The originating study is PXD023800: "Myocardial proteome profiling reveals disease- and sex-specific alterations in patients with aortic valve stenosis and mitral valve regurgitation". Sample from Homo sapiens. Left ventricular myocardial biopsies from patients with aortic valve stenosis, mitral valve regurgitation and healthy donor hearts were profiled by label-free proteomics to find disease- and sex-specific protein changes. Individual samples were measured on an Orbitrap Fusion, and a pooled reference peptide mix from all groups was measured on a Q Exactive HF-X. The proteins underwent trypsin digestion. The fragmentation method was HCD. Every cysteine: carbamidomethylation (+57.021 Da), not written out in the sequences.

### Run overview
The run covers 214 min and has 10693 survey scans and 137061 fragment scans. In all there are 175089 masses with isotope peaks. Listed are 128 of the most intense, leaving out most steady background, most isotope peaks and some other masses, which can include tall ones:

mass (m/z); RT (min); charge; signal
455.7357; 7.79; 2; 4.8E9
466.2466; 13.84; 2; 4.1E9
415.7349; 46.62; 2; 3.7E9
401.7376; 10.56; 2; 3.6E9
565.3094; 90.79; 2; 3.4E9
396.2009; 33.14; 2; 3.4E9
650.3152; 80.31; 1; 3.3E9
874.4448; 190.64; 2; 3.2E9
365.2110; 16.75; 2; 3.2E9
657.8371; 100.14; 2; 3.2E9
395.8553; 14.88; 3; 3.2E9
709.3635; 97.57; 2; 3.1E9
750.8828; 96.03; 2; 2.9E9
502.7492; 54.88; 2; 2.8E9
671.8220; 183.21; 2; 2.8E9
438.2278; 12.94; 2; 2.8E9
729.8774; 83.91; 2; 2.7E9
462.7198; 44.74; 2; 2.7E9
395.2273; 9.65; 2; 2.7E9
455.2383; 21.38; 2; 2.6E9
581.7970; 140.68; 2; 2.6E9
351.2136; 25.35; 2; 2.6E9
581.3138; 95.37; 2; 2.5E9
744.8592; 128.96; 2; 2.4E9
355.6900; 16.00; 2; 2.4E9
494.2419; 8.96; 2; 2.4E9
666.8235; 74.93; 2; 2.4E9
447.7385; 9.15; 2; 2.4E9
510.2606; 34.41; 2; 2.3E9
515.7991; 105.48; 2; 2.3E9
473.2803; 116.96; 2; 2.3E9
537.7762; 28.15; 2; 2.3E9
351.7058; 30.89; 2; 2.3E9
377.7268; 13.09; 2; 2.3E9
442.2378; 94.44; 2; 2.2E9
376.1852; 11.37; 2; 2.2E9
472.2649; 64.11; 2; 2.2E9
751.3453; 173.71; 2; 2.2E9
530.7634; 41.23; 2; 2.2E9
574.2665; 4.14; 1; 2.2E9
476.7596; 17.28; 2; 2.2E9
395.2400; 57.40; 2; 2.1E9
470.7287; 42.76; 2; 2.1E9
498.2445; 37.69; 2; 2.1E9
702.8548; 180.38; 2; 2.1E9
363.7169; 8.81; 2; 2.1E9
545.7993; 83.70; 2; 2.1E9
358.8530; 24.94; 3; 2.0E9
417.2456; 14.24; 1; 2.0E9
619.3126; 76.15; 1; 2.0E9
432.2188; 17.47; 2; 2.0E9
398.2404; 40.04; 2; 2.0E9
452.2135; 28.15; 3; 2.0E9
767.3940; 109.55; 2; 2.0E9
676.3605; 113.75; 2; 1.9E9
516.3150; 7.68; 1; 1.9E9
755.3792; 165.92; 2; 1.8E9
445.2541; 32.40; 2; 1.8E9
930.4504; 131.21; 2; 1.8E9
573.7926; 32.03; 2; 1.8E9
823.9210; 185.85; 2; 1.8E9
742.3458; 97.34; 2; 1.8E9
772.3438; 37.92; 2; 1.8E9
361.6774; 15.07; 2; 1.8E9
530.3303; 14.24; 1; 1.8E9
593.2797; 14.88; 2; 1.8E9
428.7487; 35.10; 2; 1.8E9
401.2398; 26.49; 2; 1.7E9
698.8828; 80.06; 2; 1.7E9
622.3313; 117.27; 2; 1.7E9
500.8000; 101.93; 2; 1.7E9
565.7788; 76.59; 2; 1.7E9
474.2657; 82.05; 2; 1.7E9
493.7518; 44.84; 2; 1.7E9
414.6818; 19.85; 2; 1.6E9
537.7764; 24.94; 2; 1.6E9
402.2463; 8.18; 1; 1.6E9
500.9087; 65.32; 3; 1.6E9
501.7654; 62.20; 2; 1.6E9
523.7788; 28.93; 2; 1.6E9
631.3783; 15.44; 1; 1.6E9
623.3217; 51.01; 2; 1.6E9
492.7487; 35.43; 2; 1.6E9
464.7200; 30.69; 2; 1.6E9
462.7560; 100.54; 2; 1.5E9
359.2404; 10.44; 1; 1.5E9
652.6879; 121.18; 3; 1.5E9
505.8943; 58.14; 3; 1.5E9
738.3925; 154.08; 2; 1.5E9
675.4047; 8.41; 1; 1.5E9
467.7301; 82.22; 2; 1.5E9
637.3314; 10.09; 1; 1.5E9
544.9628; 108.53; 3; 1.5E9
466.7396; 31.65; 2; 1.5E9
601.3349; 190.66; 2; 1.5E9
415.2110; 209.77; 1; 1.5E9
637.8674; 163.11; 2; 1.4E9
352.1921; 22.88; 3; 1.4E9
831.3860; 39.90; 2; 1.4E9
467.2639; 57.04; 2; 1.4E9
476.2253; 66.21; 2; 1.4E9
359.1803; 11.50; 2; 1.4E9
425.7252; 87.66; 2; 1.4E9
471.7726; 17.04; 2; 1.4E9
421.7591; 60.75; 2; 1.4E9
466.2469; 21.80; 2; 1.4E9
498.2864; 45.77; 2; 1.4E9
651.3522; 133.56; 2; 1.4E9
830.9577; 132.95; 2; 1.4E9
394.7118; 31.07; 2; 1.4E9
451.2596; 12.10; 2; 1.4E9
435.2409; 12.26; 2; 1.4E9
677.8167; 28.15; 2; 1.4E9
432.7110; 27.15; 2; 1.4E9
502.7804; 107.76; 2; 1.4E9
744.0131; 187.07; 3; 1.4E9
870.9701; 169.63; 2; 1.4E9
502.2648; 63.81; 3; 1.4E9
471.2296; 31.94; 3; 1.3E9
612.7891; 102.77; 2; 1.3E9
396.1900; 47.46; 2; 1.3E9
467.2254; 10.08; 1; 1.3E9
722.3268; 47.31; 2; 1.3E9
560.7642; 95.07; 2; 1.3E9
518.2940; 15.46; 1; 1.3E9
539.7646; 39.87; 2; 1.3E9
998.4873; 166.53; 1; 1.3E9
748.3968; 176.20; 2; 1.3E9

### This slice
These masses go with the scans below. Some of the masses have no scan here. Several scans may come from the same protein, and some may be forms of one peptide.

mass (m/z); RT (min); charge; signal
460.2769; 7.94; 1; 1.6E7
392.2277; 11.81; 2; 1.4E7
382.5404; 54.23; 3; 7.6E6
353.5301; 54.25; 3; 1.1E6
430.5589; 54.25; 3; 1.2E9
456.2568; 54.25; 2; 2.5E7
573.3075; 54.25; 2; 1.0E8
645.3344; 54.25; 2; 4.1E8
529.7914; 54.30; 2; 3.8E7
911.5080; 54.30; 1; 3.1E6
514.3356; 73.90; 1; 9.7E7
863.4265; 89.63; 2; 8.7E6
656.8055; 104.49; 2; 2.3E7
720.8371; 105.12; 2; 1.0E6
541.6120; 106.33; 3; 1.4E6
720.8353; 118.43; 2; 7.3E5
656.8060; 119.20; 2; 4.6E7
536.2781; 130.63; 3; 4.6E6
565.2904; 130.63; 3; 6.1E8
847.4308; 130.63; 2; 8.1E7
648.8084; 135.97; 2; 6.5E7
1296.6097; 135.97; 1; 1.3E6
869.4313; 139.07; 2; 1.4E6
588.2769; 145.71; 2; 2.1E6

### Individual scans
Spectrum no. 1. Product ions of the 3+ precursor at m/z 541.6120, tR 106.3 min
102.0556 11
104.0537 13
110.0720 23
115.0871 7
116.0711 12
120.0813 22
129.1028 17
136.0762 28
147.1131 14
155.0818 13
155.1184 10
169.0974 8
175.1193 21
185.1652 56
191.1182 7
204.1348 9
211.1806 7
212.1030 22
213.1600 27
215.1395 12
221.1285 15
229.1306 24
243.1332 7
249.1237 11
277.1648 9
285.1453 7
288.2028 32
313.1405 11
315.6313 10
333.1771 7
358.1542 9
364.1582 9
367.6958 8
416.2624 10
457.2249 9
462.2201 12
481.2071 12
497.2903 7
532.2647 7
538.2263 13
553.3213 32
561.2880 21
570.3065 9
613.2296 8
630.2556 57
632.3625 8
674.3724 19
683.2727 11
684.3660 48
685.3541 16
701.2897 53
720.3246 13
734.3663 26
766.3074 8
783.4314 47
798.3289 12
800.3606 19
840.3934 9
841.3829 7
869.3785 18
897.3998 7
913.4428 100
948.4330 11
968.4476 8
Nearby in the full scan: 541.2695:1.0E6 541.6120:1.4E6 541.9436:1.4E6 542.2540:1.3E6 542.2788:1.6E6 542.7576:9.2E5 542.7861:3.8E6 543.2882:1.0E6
Fragment annotation:
y1 175.1193
y2 288.2028
y3 416.2624
y4 553.3213
y4 2+ 277.1648
y5 684.3660
y6 783.4314
y8 2+ 497.2903
b2 155.0818
b6 630.2556
b8 840.3934
b6-NH3 613.2296
Imm-M 104.0537
Imm-H 110.0720
Plausible peptides: {"PGVM[Oxidation]DNPLVMHQLR": "90%", "P[Oxidation]GVMDNPLVMHQLR": "5%"}
Localization is not certain.

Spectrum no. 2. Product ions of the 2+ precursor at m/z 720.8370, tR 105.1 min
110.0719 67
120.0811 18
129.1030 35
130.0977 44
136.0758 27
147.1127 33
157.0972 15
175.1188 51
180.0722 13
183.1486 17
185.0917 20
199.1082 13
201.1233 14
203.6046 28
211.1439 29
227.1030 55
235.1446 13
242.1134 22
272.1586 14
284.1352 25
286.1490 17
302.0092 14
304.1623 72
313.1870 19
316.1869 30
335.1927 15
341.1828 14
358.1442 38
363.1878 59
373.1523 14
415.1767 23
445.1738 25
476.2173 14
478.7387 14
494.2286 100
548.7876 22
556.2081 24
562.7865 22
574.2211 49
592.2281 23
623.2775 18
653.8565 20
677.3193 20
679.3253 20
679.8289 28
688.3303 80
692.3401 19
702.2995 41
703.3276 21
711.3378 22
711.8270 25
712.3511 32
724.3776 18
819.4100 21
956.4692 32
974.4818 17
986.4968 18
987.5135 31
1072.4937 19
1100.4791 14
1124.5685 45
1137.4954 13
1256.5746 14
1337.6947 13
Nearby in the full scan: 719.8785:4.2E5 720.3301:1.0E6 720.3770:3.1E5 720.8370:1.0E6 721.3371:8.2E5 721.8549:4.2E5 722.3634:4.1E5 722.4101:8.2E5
Fragment annotation:
y2 284.1352
y3 415.1767
y6 724.3776
y9 1100.4791
y11 1256.5746
y12 2+ 677.3193
b2 185.0917
b3 242.1134
b4 341.1828
a2 157.0972
a4 313.1870
precursor-H2O 2+ 711.8270
Imm-H 110.0719
Plausible peptides: {"SPGVM[Oxidation]DNPLVMHQ": "75%", "other": "25%"}

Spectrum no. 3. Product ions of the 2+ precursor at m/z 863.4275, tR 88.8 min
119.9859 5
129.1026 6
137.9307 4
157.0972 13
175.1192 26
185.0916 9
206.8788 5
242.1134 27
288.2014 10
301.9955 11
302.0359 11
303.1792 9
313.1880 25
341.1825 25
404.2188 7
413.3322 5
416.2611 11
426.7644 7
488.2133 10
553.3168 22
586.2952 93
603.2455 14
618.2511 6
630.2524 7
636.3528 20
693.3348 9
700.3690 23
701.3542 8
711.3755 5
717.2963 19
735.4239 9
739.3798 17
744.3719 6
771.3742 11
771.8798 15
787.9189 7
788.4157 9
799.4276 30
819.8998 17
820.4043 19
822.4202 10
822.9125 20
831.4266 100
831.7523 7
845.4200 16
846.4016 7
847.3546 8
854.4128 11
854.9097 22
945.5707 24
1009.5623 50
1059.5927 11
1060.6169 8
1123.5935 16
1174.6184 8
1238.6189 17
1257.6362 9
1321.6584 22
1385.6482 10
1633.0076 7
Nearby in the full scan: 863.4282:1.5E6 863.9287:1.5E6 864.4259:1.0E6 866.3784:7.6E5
Compared with scan 1, the neutral mass is about 103.03 Da heavier. Recurring here: that scan's y1, y2, y3 and y4.
Fragment annotation:
y1 175.1192
y2 288.2014
y3 416.2611
y4 553.3168
y5 700.3690
y6 799.4276
y8 1009.5623
y9 1123.5935
y10 1238.6189
y11 1385.6482
y11 2+ 693.3348
y13 2+ 771.3742
y14 2+ 819.8998
b2 185.0916
b3 242.1134
b4 341.1825
b5 488.2133
b6 603.2455
b7 717.2963
y5-CH4SO 636.3528
y6-CH4SO 735.4239
y11-CH4SO 1321.6584
y13-CH4SO 2+ 739.3798
a2 157.0972
a4 313.1880
precursor-CH4SO 2+ 831.4266
precursor-H2O 2+ 854.4128
precursor-NH3 2+ 854.9097
PGVM[Oxidation]DN internal 630.2524
y13 2+ isotope 771.8798
y14 2+ isotope 820.4043
Plausible peptides: {"SPGVM[Oxidation]DNPLVM[Oxidation]HQLR": "99%"}

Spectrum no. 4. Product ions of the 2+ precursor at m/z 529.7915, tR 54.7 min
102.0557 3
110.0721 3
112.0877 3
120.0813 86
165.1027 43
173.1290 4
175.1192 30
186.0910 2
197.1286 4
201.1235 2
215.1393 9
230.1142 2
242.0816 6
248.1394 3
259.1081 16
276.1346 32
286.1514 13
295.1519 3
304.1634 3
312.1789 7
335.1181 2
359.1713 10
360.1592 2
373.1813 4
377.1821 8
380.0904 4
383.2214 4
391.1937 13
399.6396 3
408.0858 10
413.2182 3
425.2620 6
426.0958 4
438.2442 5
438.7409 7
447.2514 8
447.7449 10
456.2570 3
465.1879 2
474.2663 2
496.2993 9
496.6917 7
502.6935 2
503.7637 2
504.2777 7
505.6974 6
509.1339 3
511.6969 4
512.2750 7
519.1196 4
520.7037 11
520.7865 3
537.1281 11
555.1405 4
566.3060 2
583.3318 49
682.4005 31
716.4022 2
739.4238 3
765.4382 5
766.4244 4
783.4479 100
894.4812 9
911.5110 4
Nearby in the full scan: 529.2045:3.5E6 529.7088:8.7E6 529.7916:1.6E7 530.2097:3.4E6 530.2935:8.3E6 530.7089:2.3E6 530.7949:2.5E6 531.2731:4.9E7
Fragment annotation:
y1 175.1192
y2 312.1789
y3 425.2620
y4 496.2993
y5 583.3318
y6 682.4005
y7 783.4479
y8 911.5110
y8 2+ 456.2570
b2 276.1346
b3 377.1821
y2-NH3 295.1519
y5-NH3 566.3060
y7-H2O 765.4382
y7-NH3 766.4244
y7-H2O 2+ 383.2214
y8-NH3 894.4812
y8-H2O 2+ 447.2514
y8-NH3 2+ 447.7449
b2-NH3 259.1081
b3-H2O 359.1713
b3-NH3 360.1592
a2 248.1394
precursor-H2O 2+ 520.7865
TV-CO internal 173.1290
TV internal 201.1235
QT internal 230.1142
Imm-H 110.0721
Imm-R-NH3 112.0877
Imm-F 120.0813
Plausible peptides: {"FQTVSALHR": "99%"}

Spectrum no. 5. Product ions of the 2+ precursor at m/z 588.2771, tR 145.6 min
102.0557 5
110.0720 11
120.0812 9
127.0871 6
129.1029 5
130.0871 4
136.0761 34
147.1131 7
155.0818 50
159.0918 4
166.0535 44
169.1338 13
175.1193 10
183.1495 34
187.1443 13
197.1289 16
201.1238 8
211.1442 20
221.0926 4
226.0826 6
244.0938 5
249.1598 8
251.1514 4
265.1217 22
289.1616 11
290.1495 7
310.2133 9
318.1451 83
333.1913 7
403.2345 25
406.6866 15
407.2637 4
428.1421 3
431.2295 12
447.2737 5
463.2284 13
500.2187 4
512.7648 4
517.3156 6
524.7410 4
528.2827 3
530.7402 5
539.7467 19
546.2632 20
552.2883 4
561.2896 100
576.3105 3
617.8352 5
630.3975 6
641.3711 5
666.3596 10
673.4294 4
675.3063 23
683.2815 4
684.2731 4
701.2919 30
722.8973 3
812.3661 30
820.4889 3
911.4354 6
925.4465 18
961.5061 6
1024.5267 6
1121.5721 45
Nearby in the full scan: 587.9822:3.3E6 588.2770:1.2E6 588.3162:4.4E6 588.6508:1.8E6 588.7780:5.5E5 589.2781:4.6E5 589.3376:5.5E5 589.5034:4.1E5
Fragment annotation:
y1 166.0535
y2 265.1217
b7 701.2919
b9 911.4354
y1-CH4SO 102.0557
y2-CH4SO 201.1238
b7-H2O 683.2815
b7-NH3 684.2731
Plausible peptides: {"SPGVMDNPLVM[Oxidation]": "55%", "other": "45%"}

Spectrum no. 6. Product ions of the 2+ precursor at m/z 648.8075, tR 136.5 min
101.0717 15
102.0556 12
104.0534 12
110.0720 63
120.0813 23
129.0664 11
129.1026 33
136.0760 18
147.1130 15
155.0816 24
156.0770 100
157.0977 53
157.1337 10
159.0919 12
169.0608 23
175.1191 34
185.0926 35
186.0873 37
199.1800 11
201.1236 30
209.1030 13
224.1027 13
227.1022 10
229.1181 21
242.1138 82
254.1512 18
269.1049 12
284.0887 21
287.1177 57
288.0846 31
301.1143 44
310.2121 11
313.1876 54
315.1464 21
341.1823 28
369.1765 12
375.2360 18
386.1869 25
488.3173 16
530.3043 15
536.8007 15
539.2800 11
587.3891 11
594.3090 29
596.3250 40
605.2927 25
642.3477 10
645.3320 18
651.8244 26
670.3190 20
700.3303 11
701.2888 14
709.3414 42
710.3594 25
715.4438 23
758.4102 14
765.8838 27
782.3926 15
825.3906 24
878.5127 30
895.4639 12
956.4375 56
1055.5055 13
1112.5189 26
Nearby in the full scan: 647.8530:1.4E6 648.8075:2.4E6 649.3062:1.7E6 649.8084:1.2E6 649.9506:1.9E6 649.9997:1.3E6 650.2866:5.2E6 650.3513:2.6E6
Compared with scan 3, this peptide measures about 429.24 Da lighter. Shared peaks include that scan's b2, b3 and b4. Shifted by that mass, divided by the ion's charge: that scan's y14 2+ to 605.2927 (y11 2+ here).
Fragment annotation:
y1 156.0770
y2 287.1177
y3 386.1869
y5 596.3250
y6 710.3594
y7 825.3906
y8 956.4375
y9 1055.5055
y10 1112.5189
y11 2+ 605.2927
b2 185.0926
b3 242.1138
b4 341.1823
b7 701.2888
y2-H2O 269.1049
b3-H2O 224.1027
a2 157.0977
a4 313.1876
PG internal 155.0816
PGV internal 254.1512
PLV internal 310.2121
Imm-M 104.0534
Imm-H 110.0720
Plausible peptides: {"SPGVMDNPLVMH": "99%"}

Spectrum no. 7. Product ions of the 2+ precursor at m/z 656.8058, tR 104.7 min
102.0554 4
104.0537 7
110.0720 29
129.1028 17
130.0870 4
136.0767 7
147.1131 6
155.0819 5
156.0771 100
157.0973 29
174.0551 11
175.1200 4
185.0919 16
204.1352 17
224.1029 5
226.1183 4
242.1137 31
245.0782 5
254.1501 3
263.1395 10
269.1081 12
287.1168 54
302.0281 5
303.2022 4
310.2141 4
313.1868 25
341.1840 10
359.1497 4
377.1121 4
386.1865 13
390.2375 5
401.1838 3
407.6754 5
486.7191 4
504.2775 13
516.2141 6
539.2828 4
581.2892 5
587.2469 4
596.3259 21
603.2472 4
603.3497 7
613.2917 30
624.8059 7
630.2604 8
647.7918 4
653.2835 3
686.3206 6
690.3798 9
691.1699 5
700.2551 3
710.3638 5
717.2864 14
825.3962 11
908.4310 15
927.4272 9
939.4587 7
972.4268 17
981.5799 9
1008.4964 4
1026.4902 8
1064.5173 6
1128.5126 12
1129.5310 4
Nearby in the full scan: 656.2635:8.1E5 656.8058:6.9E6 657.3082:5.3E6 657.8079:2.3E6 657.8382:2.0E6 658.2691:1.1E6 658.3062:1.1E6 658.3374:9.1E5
Relative to scan 6, the neutral mass is about 16.00 Da heavier. Recurring here: that scan's b3, b4, y1, y2, y3, y5, y6 and y7. Moved by the same mass, divided by the ion's charge: scan 6's b7 to 717.2864, y8 to 972.4268, y10 to 1128.5126, y11 2+ to 613.2917.
Fragment annotation:
y1 156.0771
y2 287.1168
y3 386.1865
y5 596.3259
y6 710.3638
y7 825.3962
y8 972.4268
y8 2+ 486.7191
y10 1128.5126
y11 2+ 613.2917
b2 185.0919
b3 242.1137
b4 341.1840
b6 603.2472
b7 717.2864
b9 927.4272
b10 1026.4902
y2-H2O 269.1081
y8-CH4SO 908.4310
y10-CH4SO 1064.5173
y11-CH4SO 2+ 581.2892
b3-H2O 224.1029
b7-NH3 700.2551
b10-H2O 1008.4964
a2 157.0973
a4 313.1868
precursor-CH4SO 2+ 624.8059
precursor-H2O 2+ 647.7918
PG internal 155.0819
PGV internal 254.1501
PLV internal 310.2141
M[Oxidation]DN internal 377.1121
PGVM[Oxidation] internal 401.1838
PGVM[Oxidation]D internal 516.2141
PGVM[Oxidation]DN internal 630.2604
Imm-M 104.0537
Imm-H 110.0720
Plausible peptides: {"SPGVM[Oxidation]DNPLVMH": "99%"}

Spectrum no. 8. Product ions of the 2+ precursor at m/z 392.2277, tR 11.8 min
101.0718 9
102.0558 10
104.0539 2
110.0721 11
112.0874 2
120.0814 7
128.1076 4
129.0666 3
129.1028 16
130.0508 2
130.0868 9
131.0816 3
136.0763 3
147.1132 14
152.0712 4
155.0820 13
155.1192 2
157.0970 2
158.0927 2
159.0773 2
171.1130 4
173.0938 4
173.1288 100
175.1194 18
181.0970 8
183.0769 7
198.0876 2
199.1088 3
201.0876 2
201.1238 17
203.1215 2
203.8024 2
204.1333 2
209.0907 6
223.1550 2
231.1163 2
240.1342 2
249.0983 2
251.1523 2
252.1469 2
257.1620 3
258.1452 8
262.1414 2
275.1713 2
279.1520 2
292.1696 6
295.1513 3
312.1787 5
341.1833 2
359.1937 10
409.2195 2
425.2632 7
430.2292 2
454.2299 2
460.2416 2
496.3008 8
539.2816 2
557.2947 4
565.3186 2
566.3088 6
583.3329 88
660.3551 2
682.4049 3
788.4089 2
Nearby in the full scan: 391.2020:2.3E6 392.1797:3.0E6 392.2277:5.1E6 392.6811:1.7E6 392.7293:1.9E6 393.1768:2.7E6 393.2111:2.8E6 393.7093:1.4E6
Against scan 4, this peptide measures about 275.13 Da lighter. The peaks in common include scan 4's y1, y2, y3, y4, y5 and y6.
Fragment annotation:
y1 175.1194
y2 312.1787
y3 425.2632
y4 496.3008
y5 583.3329
y5 2+ 292.1696
y6 682.4049
b2 201.1238
b4 359.1937
y1-NH3 158.0927
y2-NH3 295.1513
y5-H2O 565.3186
y5-NH3 566.3088
b4-H2O 341.1833
a2 173.1288
SA-CO internal 131.0816
SA internal 159.0773
LH-CO internal 223.1550
VSA-H2O internal 240.1342
LH internal 251.1523
VSA internal 258.1452
SALH internal 409.2195
Imm-H 110.0721
Imm-R-NH3 112.0874
Plausible peptides: {"TVSALHR": "99%"}

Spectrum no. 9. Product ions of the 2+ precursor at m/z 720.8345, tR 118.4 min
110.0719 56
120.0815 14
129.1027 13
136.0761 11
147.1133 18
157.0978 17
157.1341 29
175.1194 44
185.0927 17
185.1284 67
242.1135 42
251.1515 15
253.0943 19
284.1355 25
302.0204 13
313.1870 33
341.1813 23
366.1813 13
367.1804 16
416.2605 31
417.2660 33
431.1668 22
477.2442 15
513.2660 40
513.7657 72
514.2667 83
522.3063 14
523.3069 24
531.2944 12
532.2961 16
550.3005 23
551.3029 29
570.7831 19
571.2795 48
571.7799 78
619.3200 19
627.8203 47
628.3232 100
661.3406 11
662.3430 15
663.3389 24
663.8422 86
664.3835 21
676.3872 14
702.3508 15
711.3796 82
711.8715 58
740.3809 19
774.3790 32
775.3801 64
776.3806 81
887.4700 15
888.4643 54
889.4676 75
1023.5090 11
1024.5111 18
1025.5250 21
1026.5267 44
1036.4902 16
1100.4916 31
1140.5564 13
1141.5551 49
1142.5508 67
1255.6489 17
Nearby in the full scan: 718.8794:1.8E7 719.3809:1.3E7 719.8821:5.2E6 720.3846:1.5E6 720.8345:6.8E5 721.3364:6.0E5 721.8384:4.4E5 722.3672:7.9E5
Against scan 7, the neutral mass is about 128.06 Da heavier. The peaks in common include that scan's b2, b3 and b4. Shifted by that mass: that scan's y1 to 284.1355 (y2 here), y8 to 1100.4916 (y9 here).
Fragment annotation:
y2 284.1355
y3 431.1668
y6 740.3809
y9 1100.4916
b2 185.0927
b3 242.1135
b4 341.1813
y9-CH4SO 1036.4902
a2 157.0978
a4 313.1870
Imm-H 110.0719
Plausible peptides: {"SPGVMDNPLVM[Oxidation]HQ": "70%", "other": "30%"}

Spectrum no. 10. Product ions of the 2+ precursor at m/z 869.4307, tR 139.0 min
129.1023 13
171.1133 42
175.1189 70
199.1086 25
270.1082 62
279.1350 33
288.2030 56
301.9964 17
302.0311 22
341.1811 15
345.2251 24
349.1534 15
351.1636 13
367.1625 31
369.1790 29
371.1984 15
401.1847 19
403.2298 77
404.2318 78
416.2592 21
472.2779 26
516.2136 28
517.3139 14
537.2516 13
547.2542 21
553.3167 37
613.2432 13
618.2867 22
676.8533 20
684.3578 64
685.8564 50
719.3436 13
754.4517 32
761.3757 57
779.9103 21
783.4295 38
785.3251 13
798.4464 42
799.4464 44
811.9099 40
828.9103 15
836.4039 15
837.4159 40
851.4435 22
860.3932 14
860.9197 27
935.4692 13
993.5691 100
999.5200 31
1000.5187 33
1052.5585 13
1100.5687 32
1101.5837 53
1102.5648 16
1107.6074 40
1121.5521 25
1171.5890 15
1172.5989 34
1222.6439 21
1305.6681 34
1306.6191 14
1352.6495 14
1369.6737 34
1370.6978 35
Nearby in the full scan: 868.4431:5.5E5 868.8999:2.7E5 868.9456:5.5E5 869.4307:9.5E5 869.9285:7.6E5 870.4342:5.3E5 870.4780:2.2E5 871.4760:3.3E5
Compared with scan 3, this peptide measures about 12.01 Da heavier. Recurring here: scan 3's y1, y2, y3 and y4.
Fragment annotation:
y1 175.1189
y2 288.2030
y3 416.2592
y4 553.3167
y5 684.3578
y6 783.4295
y8 993.5691
y9 1107.6074
y10 1222.6439
y11 1369.6737
y14 2+ 811.9099
b3 270.1082
b4 369.1790
b5 516.2136
y11-CH4SO 1305.6681
y11-NH3 1352.6495
y14-CH4SO 2+ 779.9103
b4-H2O 351.1636
a4 341.1811
precursor-NH3 2+ 860.9197
PGVM[Oxidation] internal 401.1847
Plausible peptides: {"[Formyl]-SPGVM[Oxidation]DNPLVMHQLR": "85%", "other": "15%"}

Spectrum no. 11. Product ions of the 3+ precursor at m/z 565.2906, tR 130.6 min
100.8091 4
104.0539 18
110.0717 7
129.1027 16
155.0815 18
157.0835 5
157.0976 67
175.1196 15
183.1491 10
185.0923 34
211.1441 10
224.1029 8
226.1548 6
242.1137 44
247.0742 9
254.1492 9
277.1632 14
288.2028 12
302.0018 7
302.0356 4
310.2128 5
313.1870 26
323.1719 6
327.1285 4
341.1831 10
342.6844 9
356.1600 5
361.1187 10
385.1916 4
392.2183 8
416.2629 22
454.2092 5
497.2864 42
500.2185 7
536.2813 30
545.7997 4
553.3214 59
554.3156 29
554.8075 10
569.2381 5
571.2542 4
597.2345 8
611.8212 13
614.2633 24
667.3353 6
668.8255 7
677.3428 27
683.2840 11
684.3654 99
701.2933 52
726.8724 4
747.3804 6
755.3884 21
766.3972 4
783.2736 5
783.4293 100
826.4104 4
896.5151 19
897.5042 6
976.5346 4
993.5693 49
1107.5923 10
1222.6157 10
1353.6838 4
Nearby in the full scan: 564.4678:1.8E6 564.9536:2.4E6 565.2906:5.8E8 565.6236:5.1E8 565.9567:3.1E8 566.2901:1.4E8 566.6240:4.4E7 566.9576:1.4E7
Relative to scan 3, this peptide measures about 31.99 Da lighter. Shared peaks include scan 3's b2, b3, b4, y1, y2, y3 and y4. Shifted by that mass, divided by the ion's charge: scan 3's y11 to 1353.6838, y11 2+ to 677.3428, y13 2+ to 755.3884.
Fragment annotation:
y1 175.1196
y2 288.2028
y3 416.2629
y4 553.3214
y4 2+ 277.1632
y5 684.3654
y5 2+ 342.6844
y6 783.4293
y6 2+ 392.2183
y7 896.5151
y8 993.5693
y8 2+ 497.2864
y9 2+ 554.3156
y10 2+ 611.8212
y11 1353.6838
y11 2+ 677.3428
y12 2+ 726.8724
y13 2+ 755.3884
y14 3+ 536.2813
b2 185.0923
b3 242.1137
b4 341.1831
b7 701.2933
y5-NH3 667.3353
y6-NH3 766.3972
y8-NH3 976.5346
y9-NH3 2+ 545.7997
y11-NH3 2+ 668.8255
b3-H2O 224.1029
b4-H2O 323.1719
b5-H2O 454.2092
b6-H2O 569.2381
b7-H2O 683.2840
a2 157.0976
a4 313.1870
PG internal 155.0815
PL-CO internal 183.1491
PL internal 211.1441
MD internal 247.0742
PGV internal 254.1492
PLV internal 310.2128
DNP internal 327.1285
MDN internal 361.1187
PGVM internal 385.1916
PGVMD internal 500.2185
PGVMDN internal 614.2633
Imm-M 104.0539
Imm-H 110.0717
Plausible peptides: {"SPGVMDNPLVMHQLR": "99%"}

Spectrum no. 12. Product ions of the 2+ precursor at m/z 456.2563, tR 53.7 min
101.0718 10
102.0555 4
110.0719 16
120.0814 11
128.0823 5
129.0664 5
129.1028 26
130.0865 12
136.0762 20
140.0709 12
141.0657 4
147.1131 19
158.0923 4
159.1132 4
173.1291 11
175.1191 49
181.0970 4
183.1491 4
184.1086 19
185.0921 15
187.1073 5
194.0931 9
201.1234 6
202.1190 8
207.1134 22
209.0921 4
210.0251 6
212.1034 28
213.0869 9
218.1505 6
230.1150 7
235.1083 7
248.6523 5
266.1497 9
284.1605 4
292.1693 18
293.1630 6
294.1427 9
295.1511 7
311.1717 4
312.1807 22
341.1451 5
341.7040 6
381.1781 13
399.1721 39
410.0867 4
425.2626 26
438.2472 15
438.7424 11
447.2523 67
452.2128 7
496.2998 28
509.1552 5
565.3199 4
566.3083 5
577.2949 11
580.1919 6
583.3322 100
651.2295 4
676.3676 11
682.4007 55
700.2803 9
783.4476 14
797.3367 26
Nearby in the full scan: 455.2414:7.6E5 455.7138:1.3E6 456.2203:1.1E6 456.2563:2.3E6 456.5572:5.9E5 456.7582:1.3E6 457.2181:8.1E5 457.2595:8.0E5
Against scan 8, the neutral mass is about 128.06 Da heavier. Recurring here: that scan's y1, y2, y3, y4, y5, y5 2+ and y6.
Fragment annotation:
y1 175.1191
y2 312.1807
y3 425.2626
y4 496.2998
y4 2+ 248.6523
y5 583.3322
y5 2+ 292.1693
y6 682.4007
y6 2+ 341.7040
y7 783.4476
b2 230.1150
y1-NH3 158.0923
y2-NH3 295.1511
y5-H2O 565.3199
y5-NH3 566.3083
b2-H2O 212.1034
b2-NH3 213.0869
b3-H2O 311.1717
a1 101.0718
a2 202.1190
precursor-H2O 2+ 447.2523
VS-CO internal 159.1132
TV-CO internal 173.1291
VS internal 187.1073
TV internal 201.1234
Imm-H 110.0719
Plausible peptides: {"QTVSALHR": "99%"}

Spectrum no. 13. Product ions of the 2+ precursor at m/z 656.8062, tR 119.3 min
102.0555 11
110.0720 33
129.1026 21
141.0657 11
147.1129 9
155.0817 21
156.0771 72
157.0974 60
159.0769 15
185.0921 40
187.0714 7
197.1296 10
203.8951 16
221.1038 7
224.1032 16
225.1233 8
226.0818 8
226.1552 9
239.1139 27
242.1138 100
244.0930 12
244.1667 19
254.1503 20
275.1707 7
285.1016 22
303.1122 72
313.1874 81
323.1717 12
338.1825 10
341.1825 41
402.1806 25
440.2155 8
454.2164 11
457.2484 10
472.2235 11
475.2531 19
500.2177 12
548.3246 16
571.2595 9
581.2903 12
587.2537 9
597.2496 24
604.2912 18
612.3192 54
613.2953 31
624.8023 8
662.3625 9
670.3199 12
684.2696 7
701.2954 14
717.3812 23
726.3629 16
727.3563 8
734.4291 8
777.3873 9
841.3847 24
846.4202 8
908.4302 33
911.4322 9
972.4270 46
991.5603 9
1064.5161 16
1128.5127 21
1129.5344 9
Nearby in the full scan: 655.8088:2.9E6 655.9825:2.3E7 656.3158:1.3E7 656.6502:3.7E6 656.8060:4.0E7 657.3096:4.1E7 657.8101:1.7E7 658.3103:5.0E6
Same precursor as scan 7, but 15 min later. A modification may sit on another residue here, which would move the fragments between the two sites. Shared peaks include scan 7's b2, b3, b4, y1, y8, y10 and y11 2+.
Fragment annotation:
y1 156.0771
y2 303.1122
y3 402.1806
y5 612.3192
y6 726.3629
y7 841.3847
y8 972.4270
y10 1128.5127
y11 2+ 613.2953
b2 185.0921
b3 242.1138
b4 341.1825
b5 472.2235
b6 587.2537
b7 701.2954
b9 911.4322
y2-CH4SO 239.1139
y2-H2O 285.1016
y3-CH4SO 338.1825
y6-CH4SO 662.3625
y7-CH4SO 777.3873
y8-CH4SO 908.4302
y10-CH4SO 1064.5161
y11-CH4SO 2+ 581.2903
y11-H2O 2+ 604.2912
b3-H2O 224.1032
b4-H2O 323.1717
b5-H2O 454.2164
b7-NH3 684.2696
a2 157.0974
a4 313.1874
precursor-CH4SO 2+ 624.8023
PG internal 155.0817
PGV internal 254.1503
DNPL internal 440.2155
PLVM[Oxidation] internal 457.2484
PGVMD internal 500.2177
Imm-H 110.0720
Plausible peptides: {"SPGVMDNPLVM[Oxidation]H": "99%"}

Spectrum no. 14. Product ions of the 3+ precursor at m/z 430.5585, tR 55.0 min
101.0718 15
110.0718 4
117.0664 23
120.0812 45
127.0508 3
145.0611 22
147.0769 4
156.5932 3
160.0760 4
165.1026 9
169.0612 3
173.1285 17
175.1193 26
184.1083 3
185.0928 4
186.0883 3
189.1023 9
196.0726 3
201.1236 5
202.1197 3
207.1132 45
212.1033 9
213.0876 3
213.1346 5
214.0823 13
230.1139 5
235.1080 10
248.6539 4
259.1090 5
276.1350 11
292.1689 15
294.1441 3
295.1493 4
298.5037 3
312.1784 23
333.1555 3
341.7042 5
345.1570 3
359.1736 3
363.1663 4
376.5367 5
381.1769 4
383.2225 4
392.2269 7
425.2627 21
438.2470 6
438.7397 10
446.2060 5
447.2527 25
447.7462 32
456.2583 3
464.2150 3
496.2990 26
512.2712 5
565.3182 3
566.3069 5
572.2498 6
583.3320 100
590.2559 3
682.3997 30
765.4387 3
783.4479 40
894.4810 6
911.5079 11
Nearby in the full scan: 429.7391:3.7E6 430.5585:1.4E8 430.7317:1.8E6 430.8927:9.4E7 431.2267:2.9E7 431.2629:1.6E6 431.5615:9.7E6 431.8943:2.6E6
Compared with scan 4, this peptide measures about 231.09 Da heavier. Shared peaks include scan 4's y2, y3, y4, y5, y6, y7, y8 and y8 2+.
Fragment annotation:
y1 175.1193
y2 312.1784
y2 2+ 156.5932
y3 425.2627
y3 2+ 213.1346
y4 496.2990
y4 2+ 248.6539
y5 583.3320
y5 2+ 292.1689
y6 682.3997
y6 2+ 341.7042
y7 783.4479
y7 2+ 392.2269
y8 911.5079
y8 2+ 456.2583
b2 145.0611
y2-NH3 295.1493
y5-H2O 565.3182
y5-NH3 566.3069
y7-H2O 765.4387
y7-H2O 2+ 383.2225
y8-NH3 894.4810
y8-H2O 2+ 447.2527
y8-NH3 2+ 447.7462
b2-H2O 127.0508
b3-H2O 214.0823
b6-H2O 590.2559
a2 117.0664
TV-CO internal 173.1285
TV internal 201.1236
QT-CO internal 202.1197
SF-CO internal 207.1132
QT-H2O internal 212.1033
QT internal 230.1139
SF internal 235.1080
FQ internal 276.1350
SFQ-H2O internal 345.1570
SFQ internal 363.1663
SFQT internal 464.2150
Imm-Q 101.0718
Imm-H 110.0718
Imm-F 120.0812
Plausible peptides: {"GSSFQTVSALHR": "99%"}

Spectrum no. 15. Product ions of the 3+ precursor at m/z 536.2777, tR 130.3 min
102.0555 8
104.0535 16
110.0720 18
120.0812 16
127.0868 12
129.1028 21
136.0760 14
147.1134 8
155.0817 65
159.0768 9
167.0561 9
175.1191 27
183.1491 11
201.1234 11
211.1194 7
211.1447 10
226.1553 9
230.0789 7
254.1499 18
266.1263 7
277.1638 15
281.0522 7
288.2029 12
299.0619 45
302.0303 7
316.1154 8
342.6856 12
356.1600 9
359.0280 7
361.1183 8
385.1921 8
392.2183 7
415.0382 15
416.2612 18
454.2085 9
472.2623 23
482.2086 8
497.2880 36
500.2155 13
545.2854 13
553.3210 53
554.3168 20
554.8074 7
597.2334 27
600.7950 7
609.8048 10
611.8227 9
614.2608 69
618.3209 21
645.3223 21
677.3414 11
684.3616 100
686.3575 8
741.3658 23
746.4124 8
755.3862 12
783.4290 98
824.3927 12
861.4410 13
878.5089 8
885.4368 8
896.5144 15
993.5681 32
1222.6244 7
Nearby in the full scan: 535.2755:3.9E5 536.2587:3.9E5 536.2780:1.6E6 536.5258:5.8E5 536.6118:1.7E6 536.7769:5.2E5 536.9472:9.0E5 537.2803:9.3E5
Compared with scan 1, the neutral mass is about 16.00 Da lighter. Shared peaks include scan 1's y1, y2, y3, y4, y4 2+, y5, y6 and y8 2+. Moved by the same mass: scan 1's b6 to 614.2608, b8 to 824.3927.
Fragment annotation:
y1 175.1191
y2 288.2029
y3 416.2612
y4 553.3210
y4 2+ 277.1638
y5 684.3616
y5 2+ 342.6856
y6 783.4290
y6 2+ 392.2183
y7 896.5144
y8 993.5681
y8 2+ 497.2880
y10 2+ 611.8227
y11 2+ 677.3414
y13 2+ 755.3862
b2 155.0817
b3 254.1499
b4 385.1921
b5 500.2155
b6 614.2608
b8 824.3927
b5-H2O 482.2086
b6-NH3 597.2334
a2 127.0868
a3 226.1553
PL-CO internal 183.1491
PL internal 211.1447
DN internal 230.0789
HQ internal 266.1263
MDN internal 361.1183
Imm-M 104.0535
Imm-H 110.0720
Plausible peptides: {"PGVMDNPLVMHQLR": "99%"}

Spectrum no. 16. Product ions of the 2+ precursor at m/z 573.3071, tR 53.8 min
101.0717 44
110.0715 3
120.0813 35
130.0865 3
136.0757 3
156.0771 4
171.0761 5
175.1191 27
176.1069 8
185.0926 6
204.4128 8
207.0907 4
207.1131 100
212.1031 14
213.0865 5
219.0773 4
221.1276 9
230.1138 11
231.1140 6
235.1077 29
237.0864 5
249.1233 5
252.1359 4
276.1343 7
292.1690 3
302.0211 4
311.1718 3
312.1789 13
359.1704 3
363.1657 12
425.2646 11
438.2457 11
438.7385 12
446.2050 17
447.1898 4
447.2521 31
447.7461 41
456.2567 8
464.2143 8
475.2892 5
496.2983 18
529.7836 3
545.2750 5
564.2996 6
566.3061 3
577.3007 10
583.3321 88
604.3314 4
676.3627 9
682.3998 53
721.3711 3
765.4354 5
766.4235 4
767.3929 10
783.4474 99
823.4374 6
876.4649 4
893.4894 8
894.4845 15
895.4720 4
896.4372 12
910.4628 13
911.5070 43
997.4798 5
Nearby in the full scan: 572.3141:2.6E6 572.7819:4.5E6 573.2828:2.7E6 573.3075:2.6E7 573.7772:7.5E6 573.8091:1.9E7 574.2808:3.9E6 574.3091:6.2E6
Relative to scan 4, this peptide measures about 87.03 Da heavier. The peaks in common include scan 4's y2, y3, y4, y5, y6, y7, y8 and y8 2+. Shifted by that mass: scan 4's b2 to 363.1657 (b3 here), b3 to 464.2143 (b4 here).
Fragment annotation:
y1 175.1191
y2 312.1789
y3 425.2646
y4 496.2983
y5 583.3321
y5 2+ 292.1690
y6 682.3998
y7 783.4474
y8 911.5070
y8 2+ 456.2567
b2 235.1077
b3 363.1657
b4 464.2143
y5-NH3 566.3061
y7-H2O 765.4354
y7-NH3 766.4235
y8-H2O 893.4894
y8-NH3 894.4845
y8-H2O 2+ 447.2521
y8-NH3 2+ 447.7461
b4-H2O 446.2050
b4-NH3 447.1898
b5-H2O 545.2750
a2 207.1131
precursor-H2O 2+ 564.2996
QT-H2O internal 212.1031
QT internal 230.1138
FQ internal 276.1343
Imm-Q 101.0717
Imm-H 110.0715
Imm-F 120.0813
Plausible peptides: {"SFQTVSALHR": "99%"}

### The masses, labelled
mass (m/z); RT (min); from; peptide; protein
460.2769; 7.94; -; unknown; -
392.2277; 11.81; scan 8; TVSALHR; MYH7 (or a close relative)
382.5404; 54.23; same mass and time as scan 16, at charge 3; SFQTVSALHR; MYH7 (or a close relative)
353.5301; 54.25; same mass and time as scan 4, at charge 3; FQTVSALHR; MYH7 (or a close relative)
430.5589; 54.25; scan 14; GSSFQTVSALHR; MYH7 (or a close relative)
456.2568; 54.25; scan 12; QTVSALHR; MYH7 (or a close relative)
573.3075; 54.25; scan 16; SFQTVSALHR; MYH7 (or a close relative)
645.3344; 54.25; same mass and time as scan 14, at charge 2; GSSFQTVSALHR; MYH7 (or a close relative)
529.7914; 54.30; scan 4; FQTVSALHR; MYH7 (or a close relative)
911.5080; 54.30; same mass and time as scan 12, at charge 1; QTVSALHR; MYH7 (or a close relative)
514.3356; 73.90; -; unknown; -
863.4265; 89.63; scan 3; SPGVM[Oxidation]DNPLVM[Oxidation]HQLR; MYH7
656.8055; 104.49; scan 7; SPGVM[Oxidation]DNPLVMH; MYH7
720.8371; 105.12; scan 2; SPGVM[Oxidation]DNPLVMHQ (uncertain); MYH7, if the peptide is right
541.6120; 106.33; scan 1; PGVM[Oxidation]DNPLVMHQLR (site uncertain); MYH7 (or a close relative)
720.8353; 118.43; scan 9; SPGVMDNPLVM[Oxidation]HQ (uncertain); MYH7, if the peptide is right
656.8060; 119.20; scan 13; SPGVMDNPLVM[Oxidation]H; MYH7
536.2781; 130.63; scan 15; PGVMDNPLVMHQLR; MYH7 (or a close relative)
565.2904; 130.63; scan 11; SPGVMDNPLVMHQLR; MYH7
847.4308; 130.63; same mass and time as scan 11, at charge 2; SPGVMDNPLVMHQLR; MYH7
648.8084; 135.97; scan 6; SPGVMDNPLVMH; MYH7
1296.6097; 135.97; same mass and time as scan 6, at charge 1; SPGVMDNPLVMH; MYH7
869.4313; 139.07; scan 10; [Formyl]-SPGVM[Oxidation]DNPLVMHQLR; MYH7
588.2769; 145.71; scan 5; SPGVMDNPLVM[Oxidation] (uncertain); MYH7, if the peptide is right

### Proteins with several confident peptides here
- Scans 1, 3, 4, 6, 7, 8, 10, 11, 12, 13, 14, 15 and 16: 8 peptides of Myosin-7 (MYH7, P12883). These scans cover residues 641-652 and 680-694 of its 1935 residues. 6 of the peptides could also come from a close relative. Scans 2, 5 and 9 may belong here too.